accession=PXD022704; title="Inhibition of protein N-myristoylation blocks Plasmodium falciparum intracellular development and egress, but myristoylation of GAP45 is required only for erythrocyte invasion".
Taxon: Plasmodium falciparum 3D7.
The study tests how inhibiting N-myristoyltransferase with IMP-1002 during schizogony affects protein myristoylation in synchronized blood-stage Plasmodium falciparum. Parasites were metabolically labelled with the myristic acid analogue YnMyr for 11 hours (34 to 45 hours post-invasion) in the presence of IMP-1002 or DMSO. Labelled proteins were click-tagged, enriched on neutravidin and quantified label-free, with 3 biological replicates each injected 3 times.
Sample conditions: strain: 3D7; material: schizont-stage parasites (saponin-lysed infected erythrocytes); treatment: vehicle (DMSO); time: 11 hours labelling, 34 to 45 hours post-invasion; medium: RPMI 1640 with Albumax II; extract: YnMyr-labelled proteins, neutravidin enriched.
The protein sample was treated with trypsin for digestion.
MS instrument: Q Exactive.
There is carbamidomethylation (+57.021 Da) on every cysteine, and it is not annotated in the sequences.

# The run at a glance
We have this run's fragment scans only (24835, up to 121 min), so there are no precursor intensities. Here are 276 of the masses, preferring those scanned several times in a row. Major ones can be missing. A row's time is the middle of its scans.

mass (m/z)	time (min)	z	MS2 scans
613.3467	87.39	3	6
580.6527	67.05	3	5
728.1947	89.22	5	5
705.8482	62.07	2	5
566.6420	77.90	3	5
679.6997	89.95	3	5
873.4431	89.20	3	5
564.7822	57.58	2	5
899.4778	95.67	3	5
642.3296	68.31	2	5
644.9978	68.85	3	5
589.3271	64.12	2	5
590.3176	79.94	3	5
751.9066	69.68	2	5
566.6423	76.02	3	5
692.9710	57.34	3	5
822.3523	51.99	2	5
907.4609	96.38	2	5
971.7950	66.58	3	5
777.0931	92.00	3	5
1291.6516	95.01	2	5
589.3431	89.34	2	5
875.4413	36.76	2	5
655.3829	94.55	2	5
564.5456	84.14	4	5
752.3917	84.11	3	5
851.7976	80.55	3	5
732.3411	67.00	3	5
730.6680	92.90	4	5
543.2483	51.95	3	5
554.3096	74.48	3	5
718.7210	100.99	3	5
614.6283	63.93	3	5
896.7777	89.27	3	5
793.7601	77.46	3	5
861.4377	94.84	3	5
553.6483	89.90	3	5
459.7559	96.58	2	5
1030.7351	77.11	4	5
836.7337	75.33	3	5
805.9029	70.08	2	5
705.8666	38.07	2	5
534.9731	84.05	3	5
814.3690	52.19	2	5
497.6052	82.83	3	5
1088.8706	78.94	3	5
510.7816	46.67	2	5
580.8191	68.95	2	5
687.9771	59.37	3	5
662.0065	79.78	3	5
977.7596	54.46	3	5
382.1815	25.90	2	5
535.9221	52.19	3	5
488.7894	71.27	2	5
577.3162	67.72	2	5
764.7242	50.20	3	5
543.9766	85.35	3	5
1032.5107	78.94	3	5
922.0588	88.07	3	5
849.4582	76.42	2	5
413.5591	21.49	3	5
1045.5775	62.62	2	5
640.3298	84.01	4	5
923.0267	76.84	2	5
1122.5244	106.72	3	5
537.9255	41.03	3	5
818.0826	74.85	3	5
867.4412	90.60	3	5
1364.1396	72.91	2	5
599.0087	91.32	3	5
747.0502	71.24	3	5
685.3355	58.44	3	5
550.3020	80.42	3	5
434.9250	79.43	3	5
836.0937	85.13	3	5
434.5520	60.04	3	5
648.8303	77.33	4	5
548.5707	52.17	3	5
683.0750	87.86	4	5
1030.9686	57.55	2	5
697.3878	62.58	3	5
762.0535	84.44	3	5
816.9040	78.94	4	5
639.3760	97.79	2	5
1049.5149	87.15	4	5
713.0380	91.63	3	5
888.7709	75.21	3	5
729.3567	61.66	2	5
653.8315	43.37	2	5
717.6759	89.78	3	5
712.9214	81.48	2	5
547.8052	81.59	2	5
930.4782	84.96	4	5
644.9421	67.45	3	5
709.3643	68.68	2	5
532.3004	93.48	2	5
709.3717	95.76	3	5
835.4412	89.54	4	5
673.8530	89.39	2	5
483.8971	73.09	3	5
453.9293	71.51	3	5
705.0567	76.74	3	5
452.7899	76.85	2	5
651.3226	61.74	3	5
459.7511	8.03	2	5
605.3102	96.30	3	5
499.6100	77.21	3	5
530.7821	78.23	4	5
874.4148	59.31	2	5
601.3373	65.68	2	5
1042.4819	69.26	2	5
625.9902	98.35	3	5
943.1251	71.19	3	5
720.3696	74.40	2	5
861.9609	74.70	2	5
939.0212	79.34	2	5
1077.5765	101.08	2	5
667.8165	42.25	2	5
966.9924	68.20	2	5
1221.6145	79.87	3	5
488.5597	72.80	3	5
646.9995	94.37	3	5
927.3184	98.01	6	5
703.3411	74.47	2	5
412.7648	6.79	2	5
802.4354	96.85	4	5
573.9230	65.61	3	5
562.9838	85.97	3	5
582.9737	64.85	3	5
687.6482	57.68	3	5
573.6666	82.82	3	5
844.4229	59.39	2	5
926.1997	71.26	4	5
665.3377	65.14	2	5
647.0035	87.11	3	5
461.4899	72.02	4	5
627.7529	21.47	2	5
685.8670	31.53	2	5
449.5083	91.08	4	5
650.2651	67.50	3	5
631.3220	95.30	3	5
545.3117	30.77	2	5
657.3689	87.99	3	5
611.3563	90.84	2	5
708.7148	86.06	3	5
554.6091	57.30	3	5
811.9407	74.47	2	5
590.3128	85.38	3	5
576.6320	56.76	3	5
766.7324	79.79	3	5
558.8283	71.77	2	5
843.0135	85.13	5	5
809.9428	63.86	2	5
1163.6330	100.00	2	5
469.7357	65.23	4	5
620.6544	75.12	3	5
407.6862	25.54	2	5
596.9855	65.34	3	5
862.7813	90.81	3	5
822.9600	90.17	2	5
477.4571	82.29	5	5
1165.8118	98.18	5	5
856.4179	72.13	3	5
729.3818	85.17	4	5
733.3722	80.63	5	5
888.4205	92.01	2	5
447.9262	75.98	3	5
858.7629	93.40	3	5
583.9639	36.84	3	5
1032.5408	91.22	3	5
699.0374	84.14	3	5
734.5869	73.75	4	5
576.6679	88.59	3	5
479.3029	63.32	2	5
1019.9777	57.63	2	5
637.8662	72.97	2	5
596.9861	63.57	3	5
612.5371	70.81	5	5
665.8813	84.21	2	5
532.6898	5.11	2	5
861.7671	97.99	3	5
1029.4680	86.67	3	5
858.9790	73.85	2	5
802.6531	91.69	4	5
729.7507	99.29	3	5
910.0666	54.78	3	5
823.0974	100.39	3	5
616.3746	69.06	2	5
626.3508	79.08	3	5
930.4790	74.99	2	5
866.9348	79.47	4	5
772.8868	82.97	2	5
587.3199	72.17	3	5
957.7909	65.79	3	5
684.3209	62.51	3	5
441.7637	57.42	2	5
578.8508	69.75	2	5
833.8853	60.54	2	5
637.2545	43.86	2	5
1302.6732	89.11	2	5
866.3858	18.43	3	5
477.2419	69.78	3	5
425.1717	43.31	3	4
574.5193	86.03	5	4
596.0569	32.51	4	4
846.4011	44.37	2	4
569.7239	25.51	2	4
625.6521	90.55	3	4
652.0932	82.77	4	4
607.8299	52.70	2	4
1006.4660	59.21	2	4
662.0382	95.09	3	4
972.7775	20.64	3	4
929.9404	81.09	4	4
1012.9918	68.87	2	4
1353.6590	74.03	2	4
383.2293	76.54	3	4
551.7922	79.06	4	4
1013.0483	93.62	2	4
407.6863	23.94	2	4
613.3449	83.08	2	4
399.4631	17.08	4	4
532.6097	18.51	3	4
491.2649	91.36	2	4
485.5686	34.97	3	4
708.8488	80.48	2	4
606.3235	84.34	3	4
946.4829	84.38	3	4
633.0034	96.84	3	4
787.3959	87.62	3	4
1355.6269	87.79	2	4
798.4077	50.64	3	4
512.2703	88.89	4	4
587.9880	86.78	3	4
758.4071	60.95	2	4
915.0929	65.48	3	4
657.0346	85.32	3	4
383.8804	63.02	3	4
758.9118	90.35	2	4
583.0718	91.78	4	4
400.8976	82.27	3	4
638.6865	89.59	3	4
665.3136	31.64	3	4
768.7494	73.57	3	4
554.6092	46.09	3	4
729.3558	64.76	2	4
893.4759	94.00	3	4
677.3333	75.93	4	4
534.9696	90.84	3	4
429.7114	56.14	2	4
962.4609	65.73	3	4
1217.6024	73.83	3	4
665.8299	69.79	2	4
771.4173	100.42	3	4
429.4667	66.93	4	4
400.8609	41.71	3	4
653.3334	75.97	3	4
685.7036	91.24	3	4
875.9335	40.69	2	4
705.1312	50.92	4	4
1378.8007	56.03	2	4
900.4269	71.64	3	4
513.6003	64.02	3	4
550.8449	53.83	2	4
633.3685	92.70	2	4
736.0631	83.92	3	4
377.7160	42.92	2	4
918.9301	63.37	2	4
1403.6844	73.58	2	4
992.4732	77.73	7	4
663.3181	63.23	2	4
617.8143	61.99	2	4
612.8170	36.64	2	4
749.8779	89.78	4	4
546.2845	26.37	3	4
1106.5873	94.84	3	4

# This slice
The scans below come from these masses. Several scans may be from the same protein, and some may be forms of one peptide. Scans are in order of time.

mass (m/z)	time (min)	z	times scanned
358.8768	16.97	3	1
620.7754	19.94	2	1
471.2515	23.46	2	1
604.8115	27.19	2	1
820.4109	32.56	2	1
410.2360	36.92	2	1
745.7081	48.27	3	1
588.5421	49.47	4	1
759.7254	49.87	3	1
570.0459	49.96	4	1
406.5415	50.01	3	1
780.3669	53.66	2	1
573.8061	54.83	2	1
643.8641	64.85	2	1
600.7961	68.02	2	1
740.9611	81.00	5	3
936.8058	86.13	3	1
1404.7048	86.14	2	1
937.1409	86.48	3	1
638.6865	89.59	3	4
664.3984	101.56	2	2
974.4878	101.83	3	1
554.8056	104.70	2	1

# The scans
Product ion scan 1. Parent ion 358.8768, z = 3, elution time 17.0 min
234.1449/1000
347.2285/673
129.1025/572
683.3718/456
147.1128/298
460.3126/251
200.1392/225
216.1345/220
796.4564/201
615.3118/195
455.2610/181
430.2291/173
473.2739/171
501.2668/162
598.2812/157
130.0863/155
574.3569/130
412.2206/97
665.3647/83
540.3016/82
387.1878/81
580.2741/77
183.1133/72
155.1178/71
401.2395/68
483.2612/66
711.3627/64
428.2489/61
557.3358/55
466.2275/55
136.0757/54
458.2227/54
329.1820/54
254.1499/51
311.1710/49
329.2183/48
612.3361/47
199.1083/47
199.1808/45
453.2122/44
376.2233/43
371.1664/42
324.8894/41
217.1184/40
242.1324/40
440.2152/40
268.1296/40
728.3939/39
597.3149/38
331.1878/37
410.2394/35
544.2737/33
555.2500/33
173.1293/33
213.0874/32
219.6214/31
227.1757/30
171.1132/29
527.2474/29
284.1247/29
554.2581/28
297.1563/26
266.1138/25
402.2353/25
Candidate: AKETANIISK
Match probability: 99%
Next best: none close
Source protein: Serine/threonine-protein phosphatase PGAM5, mitochondrial (PF3D7_0413500, Q8I1V2)
Ion assignments:
129.1025,y1-H2O
130.0863,y1-NH3
147.1128,y1
183.1133,b2-NH3
199.1808,internal-II-CO
200.1392,b2
216.1345,y2-H2O
217.1184,y2-NH3
227.1757,internal-II
234.1449,y2
242.1324,b5-H2O(2+)
311.1710,b3-H2O
329.1820,b3
329.2183,y3-H2O
347.2285,y3
402.2353,a4
412.2206,b4-H2O
428.2489,internal-NIIS
430.2291,b4
460.3126,y4
473.2739,a5
483.2612,b5-H2O
501.2668,b5
574.3569,y5
598.2812,b6-NH3
615.3118,b6
711.3627,b7-NH3
728.3939,b7

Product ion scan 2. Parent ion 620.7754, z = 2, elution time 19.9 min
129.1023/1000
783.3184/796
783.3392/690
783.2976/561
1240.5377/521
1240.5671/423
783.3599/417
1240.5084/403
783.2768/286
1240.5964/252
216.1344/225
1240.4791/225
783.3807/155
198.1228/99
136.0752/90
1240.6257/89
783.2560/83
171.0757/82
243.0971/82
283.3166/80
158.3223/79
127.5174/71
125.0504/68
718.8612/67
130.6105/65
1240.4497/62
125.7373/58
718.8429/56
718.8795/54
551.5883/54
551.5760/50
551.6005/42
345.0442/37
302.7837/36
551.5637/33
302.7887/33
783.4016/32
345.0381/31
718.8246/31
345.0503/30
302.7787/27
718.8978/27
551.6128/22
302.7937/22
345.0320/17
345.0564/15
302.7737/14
Candidate: not identified

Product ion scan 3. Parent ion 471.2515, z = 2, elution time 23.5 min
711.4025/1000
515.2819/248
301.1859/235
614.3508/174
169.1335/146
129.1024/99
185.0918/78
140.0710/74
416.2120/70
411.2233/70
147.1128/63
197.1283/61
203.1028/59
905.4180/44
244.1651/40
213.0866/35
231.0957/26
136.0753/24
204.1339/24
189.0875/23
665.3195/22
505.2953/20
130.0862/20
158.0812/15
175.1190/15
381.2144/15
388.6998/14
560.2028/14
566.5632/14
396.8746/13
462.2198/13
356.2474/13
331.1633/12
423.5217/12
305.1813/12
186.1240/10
Candidate: ETPVVDGPK
Match probability: 99%
Next best: none close
Source protein: Glutamate-rich protein GLURP (PF3D7_1035300, Q8IJ56)
Ion assignments:
129.1024,y1-H2O
130.0862,y1-NH3
147.1128,y1
169.1335,internal-PV-CO
197.1283,internal-PV
203.1028,a2
213.0866,b2-H2O
231.0957,b2
244.1651,y2
301.1859,y3
411.2233,internal-PVVD
416.2120,y4
515.2819,y5
614.3508,y6
711.4025,y7

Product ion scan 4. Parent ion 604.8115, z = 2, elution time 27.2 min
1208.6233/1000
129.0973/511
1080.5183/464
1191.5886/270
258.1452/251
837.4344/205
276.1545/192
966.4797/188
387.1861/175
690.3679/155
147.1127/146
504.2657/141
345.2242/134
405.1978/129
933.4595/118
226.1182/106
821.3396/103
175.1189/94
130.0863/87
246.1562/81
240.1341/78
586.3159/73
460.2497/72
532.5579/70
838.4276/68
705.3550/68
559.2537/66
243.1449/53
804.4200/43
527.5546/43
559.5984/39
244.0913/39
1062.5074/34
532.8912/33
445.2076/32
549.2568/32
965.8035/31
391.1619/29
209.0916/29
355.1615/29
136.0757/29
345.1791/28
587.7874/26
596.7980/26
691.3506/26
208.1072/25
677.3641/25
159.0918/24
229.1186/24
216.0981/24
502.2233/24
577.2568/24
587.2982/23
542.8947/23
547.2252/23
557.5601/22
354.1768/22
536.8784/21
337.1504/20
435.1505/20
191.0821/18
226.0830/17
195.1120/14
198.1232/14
Candidate: KNEFSVVEEK
Match probability: 99%
Next best: none close
Source protein: Glutamate-rich protein GLURP (PF3D7_1035300, Q8IJ56)
Ion assignments:
130.0863,y1-NH3
147.1127,y1
216.0981,internal-NE-CO
226.0830,internal-NE-H2O
226.1182,b2-NH3
229.1186,internal-VE
243.1449,b2
244.0913,internal-NE
258.1452,y2-H2O
276.1545,y2
354.1768,b3-H2O
355.1615,b3-NH3
387.1861,y3-H2O
391.1619,internal-NEF
405.1978,y3
504.2657,y4
677.3641,a6
690.3679,y6
705.3550,b6
804.4200,b7
837.4344,y7
933.4595,b8
966.4797,y8
1062.5074,b9
1080.5183,y9

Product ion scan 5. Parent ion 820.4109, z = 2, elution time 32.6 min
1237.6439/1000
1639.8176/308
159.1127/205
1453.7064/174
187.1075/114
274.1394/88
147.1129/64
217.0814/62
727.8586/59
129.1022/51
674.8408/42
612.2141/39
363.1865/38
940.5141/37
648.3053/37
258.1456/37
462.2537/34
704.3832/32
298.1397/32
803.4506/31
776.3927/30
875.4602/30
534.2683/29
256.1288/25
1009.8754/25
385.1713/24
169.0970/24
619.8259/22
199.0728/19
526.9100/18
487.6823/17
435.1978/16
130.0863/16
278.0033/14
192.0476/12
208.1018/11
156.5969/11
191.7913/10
Candidate: SVSEPAEHVEIVSEK
Match probability: 99%
Next best: none close
Source protein: Glutamate-rich protein GLURP (PF3D7_1035300, Q8IJ56)
Ion assignments:
129.1022,y1-H2O
130.0863,y1-NH3
147.1129,y1
159.1127,a2
169.0970,b2-H2O
187.1075,b2
199.0728,internal-SE-H2O
217.0814,internal-SE
256.1288,b3-H2O
258.1456,y2-H2O
274.1394,b3
298.1397,internal-EPA
363.1865,y3
385.1713,b4-H2O
435.1978,internal-PAEH
462.2537,y4
534.2683,internal-PAEHV
674.8408,y12-H2O(2+)
704.3832,y6
803.4506,y7
940.5141,y8
1237.6439,y11
1453.7064,y13
1639.8176,prec

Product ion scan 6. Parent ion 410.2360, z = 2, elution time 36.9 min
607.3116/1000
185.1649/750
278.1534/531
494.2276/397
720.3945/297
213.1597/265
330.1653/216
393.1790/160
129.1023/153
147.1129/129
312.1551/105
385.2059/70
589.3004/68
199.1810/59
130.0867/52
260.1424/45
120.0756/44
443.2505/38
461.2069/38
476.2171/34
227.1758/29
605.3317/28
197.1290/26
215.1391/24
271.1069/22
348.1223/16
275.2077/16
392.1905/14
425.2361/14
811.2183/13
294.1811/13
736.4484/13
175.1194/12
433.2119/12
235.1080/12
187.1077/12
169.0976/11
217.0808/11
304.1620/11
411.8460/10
Candidate: VLITDMK
Match probability: 99%
Next best: none close
Source protein: RING-type E3 ubiquitin transferase (PF3D7_1422500, Q8ILM8)
Ion assignments:
129.1023,y1-H2O
130.0867,y1-NH3
147.1129,y1
185.1649,a2
197.1290,internal-IT-H2O
199.1810,internal-LI-CO
213.1597,b2
215.1391,internal-IT
217.0808,internal-TD
227.1758,internal-LI
260.1424,y2-H2O
278.1534,y2
304.1620,y5(2+)
312.1551,internal-ITD-H2O
330.1653,internal-ITD
348.1223,internal-TDM
393.1790,y3
443.2505,internal-LITD
461.2069,internal-ITDM
476.2171,y4-H2O
494.2276,y4
589.3004,y5-H2O
607.3116,y5
720.3945,y6

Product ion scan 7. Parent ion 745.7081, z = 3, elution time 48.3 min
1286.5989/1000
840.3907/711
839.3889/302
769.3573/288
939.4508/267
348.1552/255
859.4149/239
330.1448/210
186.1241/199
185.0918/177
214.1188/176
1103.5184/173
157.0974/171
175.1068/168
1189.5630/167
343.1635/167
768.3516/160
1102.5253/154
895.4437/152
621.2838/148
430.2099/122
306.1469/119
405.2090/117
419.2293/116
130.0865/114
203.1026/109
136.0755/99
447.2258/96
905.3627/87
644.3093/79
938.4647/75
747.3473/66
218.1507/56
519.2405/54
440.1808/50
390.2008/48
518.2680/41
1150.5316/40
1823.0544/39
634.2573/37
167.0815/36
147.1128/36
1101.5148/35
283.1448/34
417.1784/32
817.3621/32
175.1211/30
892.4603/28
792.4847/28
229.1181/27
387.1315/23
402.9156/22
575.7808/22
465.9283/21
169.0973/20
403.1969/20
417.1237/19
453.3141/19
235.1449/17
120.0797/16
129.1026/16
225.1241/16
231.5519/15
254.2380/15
Candidate: GQHEIVEVEEILPEDKNEK
Match probability: 80%
Next best: GQHEIVEVEEIIPEDKNEK, probability 5%
I/L variants: identical fragment masses.
Source protein: Glutamate-rich protein GLURP (PF3D7_1035300, Q8IJ56)
Ion assignments for the first candidate:
129.1026,y1-H2O
130.0865,y1-NH3
147.1128,y1
283.1448,b5(2+)
390.2008,y3
430.2099,y7(2+)
575.7808,b10(2+)
859.4149,y7
892.4603,b8
1150.5316,b10

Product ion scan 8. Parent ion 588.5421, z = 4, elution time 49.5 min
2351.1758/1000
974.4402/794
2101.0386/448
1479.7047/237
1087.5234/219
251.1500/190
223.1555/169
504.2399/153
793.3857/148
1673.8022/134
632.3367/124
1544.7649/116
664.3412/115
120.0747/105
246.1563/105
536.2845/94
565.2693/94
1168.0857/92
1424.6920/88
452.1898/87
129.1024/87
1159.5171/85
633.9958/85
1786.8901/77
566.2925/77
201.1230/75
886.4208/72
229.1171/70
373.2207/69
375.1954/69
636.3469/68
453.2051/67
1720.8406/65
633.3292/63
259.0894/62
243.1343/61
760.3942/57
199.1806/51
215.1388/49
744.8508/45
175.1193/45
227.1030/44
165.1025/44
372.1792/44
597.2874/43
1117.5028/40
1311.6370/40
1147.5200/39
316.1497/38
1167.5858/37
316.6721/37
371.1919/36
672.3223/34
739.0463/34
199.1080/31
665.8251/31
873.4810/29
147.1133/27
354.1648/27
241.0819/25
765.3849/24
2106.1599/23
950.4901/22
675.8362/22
Candidate: GQHEIVEVEEILPEDDKNEK isolated at M+1
Match probability: 90%
Next best: none close
Source protein: Glutamate-rich protein GLURP (PF3D7_1035300, Q8IJ56)
Ion assignments:
129.1024,y1-H2O
147.1133,y1
354.1648,internal-EEI-H2O
372.1792,internal-EEI
452.1898,b4
565.2693,b5
633.3292,y5
636.3469,a6
664.3412,b6
765.3849,a7
793.3857,b7
974.4402,y8
1087.5234,y9
1311.6370,y11-H2O

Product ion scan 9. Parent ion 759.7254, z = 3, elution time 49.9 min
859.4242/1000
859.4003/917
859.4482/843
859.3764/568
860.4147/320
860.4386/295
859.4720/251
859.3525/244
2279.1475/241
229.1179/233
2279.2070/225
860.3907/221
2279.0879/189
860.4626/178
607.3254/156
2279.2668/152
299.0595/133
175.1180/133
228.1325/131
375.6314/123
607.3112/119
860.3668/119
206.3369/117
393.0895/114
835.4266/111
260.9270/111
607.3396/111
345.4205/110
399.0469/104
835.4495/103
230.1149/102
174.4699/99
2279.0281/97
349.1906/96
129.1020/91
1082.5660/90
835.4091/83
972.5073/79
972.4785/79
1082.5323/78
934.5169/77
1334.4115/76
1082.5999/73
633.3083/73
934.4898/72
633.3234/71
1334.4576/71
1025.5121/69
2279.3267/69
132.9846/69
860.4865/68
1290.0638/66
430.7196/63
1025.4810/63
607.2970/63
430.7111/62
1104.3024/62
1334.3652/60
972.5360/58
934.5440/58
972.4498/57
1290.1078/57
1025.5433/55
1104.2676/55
Candidate: VQHEIVEVEEILPEDKNEK
Match probability: 90%
Next best: none close
Source protein: Glutamate-rich protein GLURP (PF3D7_1035300, Q8IJ56)
Ion assignments:
129.1020,y1-H2O
228.1325,b2
607.3254,b5
633.3234,y5
835.4266,b7
859.4242,y7
934.4898,b8
972.5073,y8
1025.5121,y17(2+)

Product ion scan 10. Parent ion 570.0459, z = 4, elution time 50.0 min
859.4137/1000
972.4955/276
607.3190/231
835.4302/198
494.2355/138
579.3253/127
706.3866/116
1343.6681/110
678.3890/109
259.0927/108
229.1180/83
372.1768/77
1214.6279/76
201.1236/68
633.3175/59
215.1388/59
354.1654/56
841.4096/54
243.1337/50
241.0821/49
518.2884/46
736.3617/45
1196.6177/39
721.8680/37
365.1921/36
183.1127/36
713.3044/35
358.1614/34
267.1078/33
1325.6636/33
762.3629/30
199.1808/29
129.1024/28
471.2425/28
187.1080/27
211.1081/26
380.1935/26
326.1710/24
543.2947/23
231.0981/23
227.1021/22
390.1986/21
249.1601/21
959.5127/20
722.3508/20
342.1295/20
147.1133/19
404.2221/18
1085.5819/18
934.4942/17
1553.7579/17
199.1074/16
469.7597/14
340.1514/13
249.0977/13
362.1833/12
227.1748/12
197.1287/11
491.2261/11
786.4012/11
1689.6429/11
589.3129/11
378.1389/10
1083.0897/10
Same neutral mass as scan 9, in a different charge state and at about the same time. Shared peaks include scan 9's b5, b7, b8, y5, y7 and y8.
Candidate: VQHEIVEVEEILPEDKNEK
Match probability: 99%
Next best: none close
Source protein: Glutamate-rich protein GLURP (PF3D7_1035300, Q8IJ56)
Ion assignments:
129.1024,y1-H2O
147.1133,y1
199.1074,internal-PE-CO
199.1808,internal-IL-CO
201.1236,internal-VE-CO
211.1081,b2-NH3
215.1388,internal-EI-CO
227.1021,internal-PE
227.1748,internal-IL
229.1180,internal-VE
231.0981,internal-EE-CO
241.0821,internal-EE-H2O
243.1337,internal-EI
249.0977,internal-HE-H2O
259.0927,internal-EE
267.1078,internal-HE
340.1514,internal-EVE-H2O
342.1295,internal-PED
354.1654,internal-EEI-H2O
358.1614,internal-EVE
362.1833,internal-HEI-H2O
365.1921,b3
372.1768,internal-EEI
380.1935,internal-HEI
390.1986,y3
471.2425,internal-EIVE
494.2355,b4
518.2884,y4
543.2947,y9(2+)
579.3253,a5
589.3129,b5-H2O
607.3190,b5
633.3175,y5
678.3890,a6
706.3866,b6
713.3044,internal-PEDKNE
721.8680,y12(2+)
762.3629,y6
786.4012,y13(2+)
835.4302,b7
841.4096,y7-H2O
859.4137,y7
934.4942,b8
972.4955,y8
1085.5819,y9
1196.6177,y10-H2O
1214.6279,y10
1325.6636,y11-H2O
1343.6681,y11
1553.7579,y13-H2O

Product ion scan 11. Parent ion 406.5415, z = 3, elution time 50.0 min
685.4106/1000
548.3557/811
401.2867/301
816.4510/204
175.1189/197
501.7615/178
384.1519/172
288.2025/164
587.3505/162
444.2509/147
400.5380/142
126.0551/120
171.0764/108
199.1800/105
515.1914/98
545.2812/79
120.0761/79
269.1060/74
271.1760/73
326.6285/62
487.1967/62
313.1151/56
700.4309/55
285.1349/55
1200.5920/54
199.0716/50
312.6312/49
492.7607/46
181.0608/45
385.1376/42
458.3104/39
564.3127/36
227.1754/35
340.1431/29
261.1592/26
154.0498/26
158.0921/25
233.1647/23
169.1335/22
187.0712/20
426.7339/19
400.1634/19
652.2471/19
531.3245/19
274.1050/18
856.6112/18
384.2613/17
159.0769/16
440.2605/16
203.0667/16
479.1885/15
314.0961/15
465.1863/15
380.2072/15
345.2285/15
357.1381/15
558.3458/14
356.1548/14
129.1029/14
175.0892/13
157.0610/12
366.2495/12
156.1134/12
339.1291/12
Candidate: QSDAMHFLLR
Match probability: 99%
Next best: none close
Source protein: Ribosomal protein L15 (PF3D7_0415900, C0H4A6)
Ion assignments:
158.0921,y1-NH3
159.0769,internal-DA-CO
175.1189,y1
187.0712,internal-DA
199.0716,b2-NH3
199.1800,internal-LL-CO
203.0667,internal-SD
227.1754,internal-LL
233.1647,internal-FL-CO
261.1592,internal-FL
269.1060,internal-MH
271.1760,y2-NH3
274.1050,internal-SDA
285.1349,internal-HF
288.2025,y2
313.1151,b3-H2O
314.0961,b3-NH3
326.6285,b6-H2O(2+)
340.1431,internal-AMH
384.1519,b4-H2O
384.2613,y3-NH3
385.1376,b4-NH3
400.1634,b7-H2O(2+)
400.5380,prec-H2O(3+)
401.2867,y3
444.2509,y7(2+)
492.7607,y8-H2O(2+)
501.7615,y8(2+)
515.1914,b5-H2O
531.3245,y4-NH3
545.2812,y9(2+)
548.3557,y4
652.2471,b6-H2O
685.4106,y5
816.4510,y6

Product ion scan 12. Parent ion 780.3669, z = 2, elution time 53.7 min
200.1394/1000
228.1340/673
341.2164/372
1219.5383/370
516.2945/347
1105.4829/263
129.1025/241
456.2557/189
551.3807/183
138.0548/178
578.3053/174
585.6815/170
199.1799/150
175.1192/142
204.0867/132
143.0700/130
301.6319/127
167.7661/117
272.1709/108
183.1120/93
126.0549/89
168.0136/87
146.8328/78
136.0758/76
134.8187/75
Candidate: NLINEEDSEPFPR
Match probability: 98%
Next best: none close
Source protein: Glutamate-rich protein GLURP (PF3D7_1035300, Q8IJ56)
Ion assignments:
175.1192,y1
200.1394,a2
228.1340,b2
272.1709,y2
341.2164,b3
516.2945,y4
1105.4829,y9
1219.5383,y10

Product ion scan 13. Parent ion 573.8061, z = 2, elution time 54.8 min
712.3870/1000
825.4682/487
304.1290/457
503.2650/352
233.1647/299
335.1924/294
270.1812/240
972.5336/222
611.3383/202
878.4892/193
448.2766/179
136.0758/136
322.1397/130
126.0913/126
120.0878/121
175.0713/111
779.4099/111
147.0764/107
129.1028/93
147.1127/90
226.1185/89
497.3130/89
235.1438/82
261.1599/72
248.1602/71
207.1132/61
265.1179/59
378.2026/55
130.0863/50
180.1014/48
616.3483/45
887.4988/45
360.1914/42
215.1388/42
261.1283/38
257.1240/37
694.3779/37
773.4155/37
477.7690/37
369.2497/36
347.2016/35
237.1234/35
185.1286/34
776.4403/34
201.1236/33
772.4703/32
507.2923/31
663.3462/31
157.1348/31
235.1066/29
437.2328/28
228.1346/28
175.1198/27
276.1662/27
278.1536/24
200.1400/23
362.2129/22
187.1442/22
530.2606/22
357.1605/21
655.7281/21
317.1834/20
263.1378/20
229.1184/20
Candidate: SSFITYISTK
Match probability: 99%
Next best: none close
Source protein: Glutamate-rich protein GLURP (PF3D7_1035300, Q8IJ56)
Ion assignments:
129.1028,y1-H2O
130.0863,y1-NH3
136.0758,Imm-Y
147.0764,a2
147.1127,y1
175.0713,b2
187.1442,internal-IT-CO
201.1236,internal-IS
207.1132,internal-SF-CO
215.1388,internal-IT
233.1647,internal-FI-CO
235.1066,internal-SF
237.1234,internal-TY-CO
248.1602,y2
261.1599,internal-FI
265.1179,internal-TY
304.1290,b3-H2O
317.1834,y3-H2O
322.1397,b3
335.1924,y3
360.1914,internal-ITY-H2O
378.2026,internal-ITY
448.2766,y4
477.7690,y8-H2O(2+)
611.3383,y5
694.3779,y6-H2O
712.3870,y6
825.4682,y7
972.5336,y8

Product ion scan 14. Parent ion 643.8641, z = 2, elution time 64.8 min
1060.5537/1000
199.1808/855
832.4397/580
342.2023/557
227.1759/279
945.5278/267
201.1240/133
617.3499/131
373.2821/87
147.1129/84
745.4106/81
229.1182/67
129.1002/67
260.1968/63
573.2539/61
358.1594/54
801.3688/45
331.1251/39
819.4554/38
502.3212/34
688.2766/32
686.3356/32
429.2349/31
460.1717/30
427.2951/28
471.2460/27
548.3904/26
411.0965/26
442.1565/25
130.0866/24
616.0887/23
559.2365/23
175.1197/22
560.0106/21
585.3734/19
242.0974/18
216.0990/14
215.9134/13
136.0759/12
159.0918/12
Candidate: LLDLSQDELIK
Match probability: 99%
Next best: none close
Source protein: 40S ribosomal protein S19 (PF3D7_1317800, C0H5C2)
Ion assignments:
130.0866,y1-NH3
147.1129,y1
199.1808,a2
201.1240,internal-LS
216.0990,internal-SQ
227.1759,b2
229.1182,internal-LD
260.1968,y2
331.1251,internal-SQD
342.2023,b3
358.1594,internal-DEL
373.2821,y3
429.2349,internal-LDLS
471.2460,internal-DELI
502.3212,y4
617.3499,y5
745.4106,y6
832.4397,y7
945.5278,y8
1060.5537,y9

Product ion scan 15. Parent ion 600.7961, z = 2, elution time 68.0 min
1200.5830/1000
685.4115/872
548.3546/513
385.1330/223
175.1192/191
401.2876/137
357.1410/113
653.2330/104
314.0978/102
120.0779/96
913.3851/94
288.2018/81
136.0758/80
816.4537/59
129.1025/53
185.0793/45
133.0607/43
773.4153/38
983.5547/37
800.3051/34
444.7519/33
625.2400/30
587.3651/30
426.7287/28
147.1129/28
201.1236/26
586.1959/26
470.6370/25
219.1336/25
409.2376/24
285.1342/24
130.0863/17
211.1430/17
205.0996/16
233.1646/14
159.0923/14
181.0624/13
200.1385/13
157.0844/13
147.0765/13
Against scan 11, the neutral mass is about 17.03 Da lighter. Shared peaks include that scan's y1, y2, y3, y4, y5 and y6.
Candidate: [Gln->pyro-Glu]-QSDAMHFLLR
Match probability: 99%
Next best: none close
Source protein: Ribosomal protein L15 (PF3D7_0415900, C0H4A6)
Ion assignments:
120.0779,Imm-F
175.1192,y1
181.0624,b2-H2O
285.1342,internal-HF
288.2018,y2
314.0978,b3
357.1410,a4
385.1330,b4
401.2876,y3
548.3546,y4
625.2400,a6
653.2330,b6
685.4115,y5
800.3051,b7
816.4537,y6
913.3851,b8
1200.5830,prec

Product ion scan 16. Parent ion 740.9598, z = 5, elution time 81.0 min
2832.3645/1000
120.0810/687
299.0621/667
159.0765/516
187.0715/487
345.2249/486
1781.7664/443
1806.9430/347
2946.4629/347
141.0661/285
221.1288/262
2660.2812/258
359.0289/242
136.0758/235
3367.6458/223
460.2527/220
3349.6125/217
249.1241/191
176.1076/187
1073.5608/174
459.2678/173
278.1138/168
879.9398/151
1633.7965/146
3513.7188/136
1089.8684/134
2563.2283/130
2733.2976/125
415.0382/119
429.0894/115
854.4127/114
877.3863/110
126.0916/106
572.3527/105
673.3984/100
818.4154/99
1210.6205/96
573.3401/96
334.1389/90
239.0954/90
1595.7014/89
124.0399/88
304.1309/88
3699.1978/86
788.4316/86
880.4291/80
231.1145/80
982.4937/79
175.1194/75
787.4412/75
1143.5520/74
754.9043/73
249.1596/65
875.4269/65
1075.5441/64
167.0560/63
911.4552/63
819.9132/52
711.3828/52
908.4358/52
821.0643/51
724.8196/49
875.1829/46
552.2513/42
Candidate: no peptide assigned

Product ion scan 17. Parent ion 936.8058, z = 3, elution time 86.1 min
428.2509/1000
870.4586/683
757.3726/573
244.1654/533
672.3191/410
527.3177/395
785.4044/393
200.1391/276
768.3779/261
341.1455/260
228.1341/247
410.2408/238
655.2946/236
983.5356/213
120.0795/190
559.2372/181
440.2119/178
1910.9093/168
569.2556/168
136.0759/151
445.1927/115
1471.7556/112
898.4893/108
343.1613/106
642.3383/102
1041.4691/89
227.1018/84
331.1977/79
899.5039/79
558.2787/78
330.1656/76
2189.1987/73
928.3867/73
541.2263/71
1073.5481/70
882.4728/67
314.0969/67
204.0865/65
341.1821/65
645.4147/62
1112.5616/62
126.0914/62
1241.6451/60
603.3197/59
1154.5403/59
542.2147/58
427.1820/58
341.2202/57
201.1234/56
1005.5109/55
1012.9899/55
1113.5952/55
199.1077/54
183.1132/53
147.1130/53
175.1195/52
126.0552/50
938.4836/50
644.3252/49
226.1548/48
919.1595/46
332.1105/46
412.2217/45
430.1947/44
Candidate: NIDSEIILPENVETEEIIDDVPSPK
Match probability: 99%
Next best: none close
Source protein: Glutamate-rich protein GLURP (PF3D7_1035300, Q8IJ56)
Ion assignments:
147.1130,y1
199.1077,internal-PE-CO
200.1391,a2
226.1548,y2-H2O
227.1018,internal-PE
228.1341,b2
244.1654,y2
314.0969,internal-DSE-H2O
330.1656,internal-SEI
331.1977,y3
332.1105,internal-DSE
341.1455,internal-PEN
343.1613,b3
410.2408,y4-H2O
427.1820,internal-DDVP
428.2509,y4
430.1947,b4
440.2119,internal-PENV
445.1927,internal-IDSE
527.3177,y5
541.2263,b5-H2O
542.2147,b5-NH3
559.2372,b5
569.2556,internal-PENVE
644.3252,a6
655.2946,b6-NH3
672.3191,b6
757.3726,y7
768.3779,b7-NH3
785.4044,b7
870.4586,y8
898.4893,b8
983.5356,y9
1910.9093,y17

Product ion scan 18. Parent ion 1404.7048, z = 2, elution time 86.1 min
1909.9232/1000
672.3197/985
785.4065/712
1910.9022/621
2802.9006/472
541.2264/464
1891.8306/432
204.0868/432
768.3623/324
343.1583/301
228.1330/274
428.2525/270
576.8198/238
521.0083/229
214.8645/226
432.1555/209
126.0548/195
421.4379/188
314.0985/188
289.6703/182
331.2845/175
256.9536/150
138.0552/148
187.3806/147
The same neutral mass as scan 17, at another charge and at about the same time. The peaks in common include scan 17's b2, b3, b6, b7, y4 and y17.
Candidate: NIDSEIILPENVETEEIIDDVPSPK
Match probability: 90%
Next best: none close
Source protein: Glutamate-rich protein GLURP (PF3D7_1035300, Q8IJ56)
Ion assignments:
228.1330,b2
343.1583,b3
428.2525,y4
541.2264,b5-H2O
672.3197,b6
768.3623,b7-NH3
785.4065,b7
1910.9022,y17

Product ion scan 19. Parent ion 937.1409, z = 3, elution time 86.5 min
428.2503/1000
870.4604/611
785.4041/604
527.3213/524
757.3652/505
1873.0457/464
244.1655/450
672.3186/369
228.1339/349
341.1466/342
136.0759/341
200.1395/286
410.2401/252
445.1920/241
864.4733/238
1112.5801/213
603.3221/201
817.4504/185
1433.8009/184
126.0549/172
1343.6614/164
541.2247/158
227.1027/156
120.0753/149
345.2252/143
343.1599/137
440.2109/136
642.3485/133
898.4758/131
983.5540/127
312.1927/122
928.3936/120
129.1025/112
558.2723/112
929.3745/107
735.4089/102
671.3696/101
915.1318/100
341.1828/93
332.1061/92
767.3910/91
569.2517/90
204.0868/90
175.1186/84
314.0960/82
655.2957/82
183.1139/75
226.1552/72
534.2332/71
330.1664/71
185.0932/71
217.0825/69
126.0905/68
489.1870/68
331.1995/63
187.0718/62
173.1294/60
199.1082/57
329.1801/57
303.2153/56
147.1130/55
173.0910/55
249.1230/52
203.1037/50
Candidate: NIDSEIILPENVETEEIIDDVPSPK isolated at M+1
Match probability: 98%
Next best: none close
Source protein: Glutamate-rich protein GLURP (PF3D7_1035300, Q8IJ56)
Ion assignments:
129.1025,y1-H2O
147.1130,y1
185.0932,internal-PS
199.1082,internal-PE-CO
200.1395,a2
217.0825,internal-SE
226.1552,y2-H2O
227.1027,internal-PE
228.1339,b2
244.1655,y2
314.0960,internal-DSE-H2O
330.1664,internal-SEI
331.1995,y3
332.1061,internal-DSE
341.1466,internal-PEN
343.1599,b3
410.2401,y4-H2O
428.2503,y4
440.2109,internal-PENV
445.1920,internal-IDSE
527.3213,y5
541.2247,b5-H2O
642.3485,y6
655.2957,b6-NH3
672.3186,b6
757.3652,y7
767.3910,b7-H2O
785.4041,b7
870.4604,y8
898.4758,b8
983.5540,y9
1112.5801,y10

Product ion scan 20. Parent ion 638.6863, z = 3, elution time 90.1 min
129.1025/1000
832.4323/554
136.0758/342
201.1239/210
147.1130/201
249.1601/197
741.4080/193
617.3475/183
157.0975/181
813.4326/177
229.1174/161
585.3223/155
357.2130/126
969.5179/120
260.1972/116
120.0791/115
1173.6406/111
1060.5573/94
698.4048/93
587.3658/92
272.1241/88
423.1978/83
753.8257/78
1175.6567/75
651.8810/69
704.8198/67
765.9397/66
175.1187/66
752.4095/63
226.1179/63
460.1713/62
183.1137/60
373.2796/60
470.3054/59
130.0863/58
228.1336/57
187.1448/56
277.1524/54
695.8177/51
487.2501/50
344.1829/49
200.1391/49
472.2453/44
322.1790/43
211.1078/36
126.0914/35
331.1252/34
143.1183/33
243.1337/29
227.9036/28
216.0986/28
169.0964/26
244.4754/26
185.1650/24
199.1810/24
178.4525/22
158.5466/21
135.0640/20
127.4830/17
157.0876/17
Against scan 14, this peptide measures about 627.32 Da heavier. Recurring here: that scan's y1, y2, y3, y5, y7 and y9. Moved by the same mass: scan 14's b3 to 969.5179 (b9 here).
Candidate: GVDLDKLLDLSQDELIK
Match probability: 99%
Next best: none close
Source protein: 40S ribosomal protein S19 (PF3D7_1317800, C0H5C2)
Ion assignments:
129.1025,a2
130.0863,y1-NH3
147.1130,y1
157.0975,b2
183.1137,internal-LS-H2O
187.1448,y3(2+)
201.1239,internal-LS
216.0986,internal-SQ
229.1174,internal-DL
243.1337,internal-EL
260.1972,y2
272.1241,b3
331.1252,internal-SQD
357.2130,internal-LDK
373.2796,y3
585.3223,b11(2+)
617.3475,y5
741.4080,b7
832.4323,y7
969.5179,b9
1060.5573,y9
1173.6406,y10

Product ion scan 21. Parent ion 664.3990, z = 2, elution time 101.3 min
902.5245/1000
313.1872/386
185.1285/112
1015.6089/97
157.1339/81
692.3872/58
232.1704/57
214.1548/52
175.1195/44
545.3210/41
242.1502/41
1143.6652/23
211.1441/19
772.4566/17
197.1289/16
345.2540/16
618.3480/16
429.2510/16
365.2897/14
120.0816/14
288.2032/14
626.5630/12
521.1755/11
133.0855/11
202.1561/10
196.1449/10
Candidate: ALQIPLFAWLR
Match probability: 99%
Next best: none close
Source protein: Serine/threonine-protein phosphatase PGAM5, mitochondrial (PF3D7_0413500, Q8I1V2)
Ion assignments:
120.0816,Imm-F
157.1339,a2
175.1195,y1
185.1285,b2
211.1441,internal-IP
214.1548,internal-LQ-CO
242.1502,internal-LQ
288.2032,y2
313.1872,b3
429.2510,internal-PLFA
545.3210,y4
692.3872,y5
902.5245,y7
1015.6089,y8
1143.6652,y9

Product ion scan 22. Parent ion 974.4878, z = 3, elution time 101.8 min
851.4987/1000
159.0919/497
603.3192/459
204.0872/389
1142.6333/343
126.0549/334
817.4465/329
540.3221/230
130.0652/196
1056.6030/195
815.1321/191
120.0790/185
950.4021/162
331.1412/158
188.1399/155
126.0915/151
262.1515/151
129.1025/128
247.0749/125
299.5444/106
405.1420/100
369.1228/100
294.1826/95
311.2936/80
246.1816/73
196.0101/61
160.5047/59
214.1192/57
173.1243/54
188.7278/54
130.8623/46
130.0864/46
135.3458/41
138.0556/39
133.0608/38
Candidate: unknown

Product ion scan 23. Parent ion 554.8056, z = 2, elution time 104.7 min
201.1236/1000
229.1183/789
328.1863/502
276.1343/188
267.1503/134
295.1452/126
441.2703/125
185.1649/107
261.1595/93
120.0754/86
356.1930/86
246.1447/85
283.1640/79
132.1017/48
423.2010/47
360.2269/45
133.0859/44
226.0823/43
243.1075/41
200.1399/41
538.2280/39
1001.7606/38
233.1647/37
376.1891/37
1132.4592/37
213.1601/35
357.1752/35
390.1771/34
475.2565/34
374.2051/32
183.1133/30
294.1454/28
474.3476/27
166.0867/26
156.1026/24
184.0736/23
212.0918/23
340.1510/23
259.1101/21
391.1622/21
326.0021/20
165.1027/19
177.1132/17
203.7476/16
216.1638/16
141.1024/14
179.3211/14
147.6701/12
Candidate: DIVIFFQNI
Match probability: 99%
Next best: none close
Source protein: Glutamate-rich protein GLURP (PF3D7_1035300, Q8IJ56)
Ion assignments:
132.1017,y1
185.1649,internal-IV-CO
201.1236,a2
213.1601,internal-IV
229.1183,b2
233.1647,internal-IF-CO
243.1075,internal-QN
246.1447,y2
261.1595,internal-IF
267.1503,internal-FF-CO
276.1343,internal-FQ
295.1452,internal-FF
328.1863,b3
356.1930,y3-H2O
357.1752,y3-NH3
360.2269,internal-VIF
374.2051,y3
390.1771,internal-FQN
423.2010,internal-FFQ
441.2703,b4

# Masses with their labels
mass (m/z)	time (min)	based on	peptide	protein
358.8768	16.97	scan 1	AKETANIISK	Serine/threonine-protein phosphatase PGAM5, mitochondrial (Q8I1V2)
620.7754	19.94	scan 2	unknown	-
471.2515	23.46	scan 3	ETPVVDGPK	Glutamate-rich protein GLURP (Q8IJ56)
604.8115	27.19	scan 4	KNEFSVVEEK	Glutamate-rich protein GLURP (Q8IJ56)
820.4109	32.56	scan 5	SVSEPAEHVEIVSEK	Glutamate-rich protein GLURP (Q8IJ56)
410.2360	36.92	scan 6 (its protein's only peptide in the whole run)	VLITDMK	RING-type E3 ubiquitin transferase (Q8ILM8) (rests on one peptide)
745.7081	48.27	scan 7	GQHEIVEVEEILPEDKNEK (I or L uncertain)	Glutamate-rich protein GLURP (Q8IJ56)
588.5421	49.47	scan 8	GQHEIVEVEEILPEDDKNEK isolated at M+1	Glutamate-rich protein GLURP (Q8IJ56)
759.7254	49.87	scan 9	VQHEIVEVEEILPEDKNEK	Glutamate-rich protein GLURP (Q8IJ56)
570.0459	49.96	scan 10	VQHEIVEVEEILPEDKNEK	Glutamate-rich protein GLURP (Q8IJ56)
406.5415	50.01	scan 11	QSDAMHFLLR	Ribosomal protein L15 (C0H4A6)
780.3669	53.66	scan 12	NLINEEDSEPFPR	Glutamate-rich protein GLURP (Q8IJ56)
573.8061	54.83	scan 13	SSFITYISTK	Glutamate-rich protein GLURP (Q8IJ56)
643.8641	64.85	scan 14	LLDLSQDELIK	40S ribosomal protein S19 (C0H5C2)
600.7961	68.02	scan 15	[Gln->pyro-Glu]-QSDAMHFLLR	Ribosomal protein L15 (C0H4A6)
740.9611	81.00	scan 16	unknown	-
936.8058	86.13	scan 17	NIDSEIILPENVETEEIIDDVPSPK	Glutamate-rich protein GLURP (Q8IJ56)
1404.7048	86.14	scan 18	NIDSEIILPENVETEEIIDDVPSPK	Glutamate-rich protein GLURP (Q8IJ56)
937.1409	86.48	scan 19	NIDSEIILPENVETEEIIDDVPSPK isolated at M+1	Glutamate-rich protein GLURP (Q8IJ56)
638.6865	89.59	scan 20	GVDLDKLLDLSQDELIK	40S ribosomal protein S19 (C0H5C2)
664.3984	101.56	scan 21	ALQIPLFAWLR	Serine/threonine-protein phosphatase PGAM5, mitochondrial (Q8I1V2)
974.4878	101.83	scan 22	unknown	-
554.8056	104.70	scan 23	DIVIFFQNI	Glutamate-rich protein GLURP (Q8IJ56)

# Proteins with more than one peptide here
- Scans 1 and 21: 2 peptides of Serine/threonine-protein phosphatase PGAM5, mitochondrial (PF3D7_0413500, Q8I1V2). These scans cover residues 161-170 and 247-257 of its 295 residues.
- Scans 3, 4, 5, 7, 8, 9, 10, 12, 13, 17, 18, 19 and 23: 10 peptides of Glutamate-rich protein GLURP (PF3D7_1035300, Q8IJ56). These scans cover residues 210-222, 403-427, 651-665, 906-924, 944-962, 1020-1039, 1079-1088, 1134-1142, 1183-1192 and 1225-1233 of its 1233 residues.
- Scans 14 and 20: 2 peptides of 40S ribosomal protein S19 (PF3D7_1317800, C0H5C2). These scans cover residues 19-35 of its 145 residues.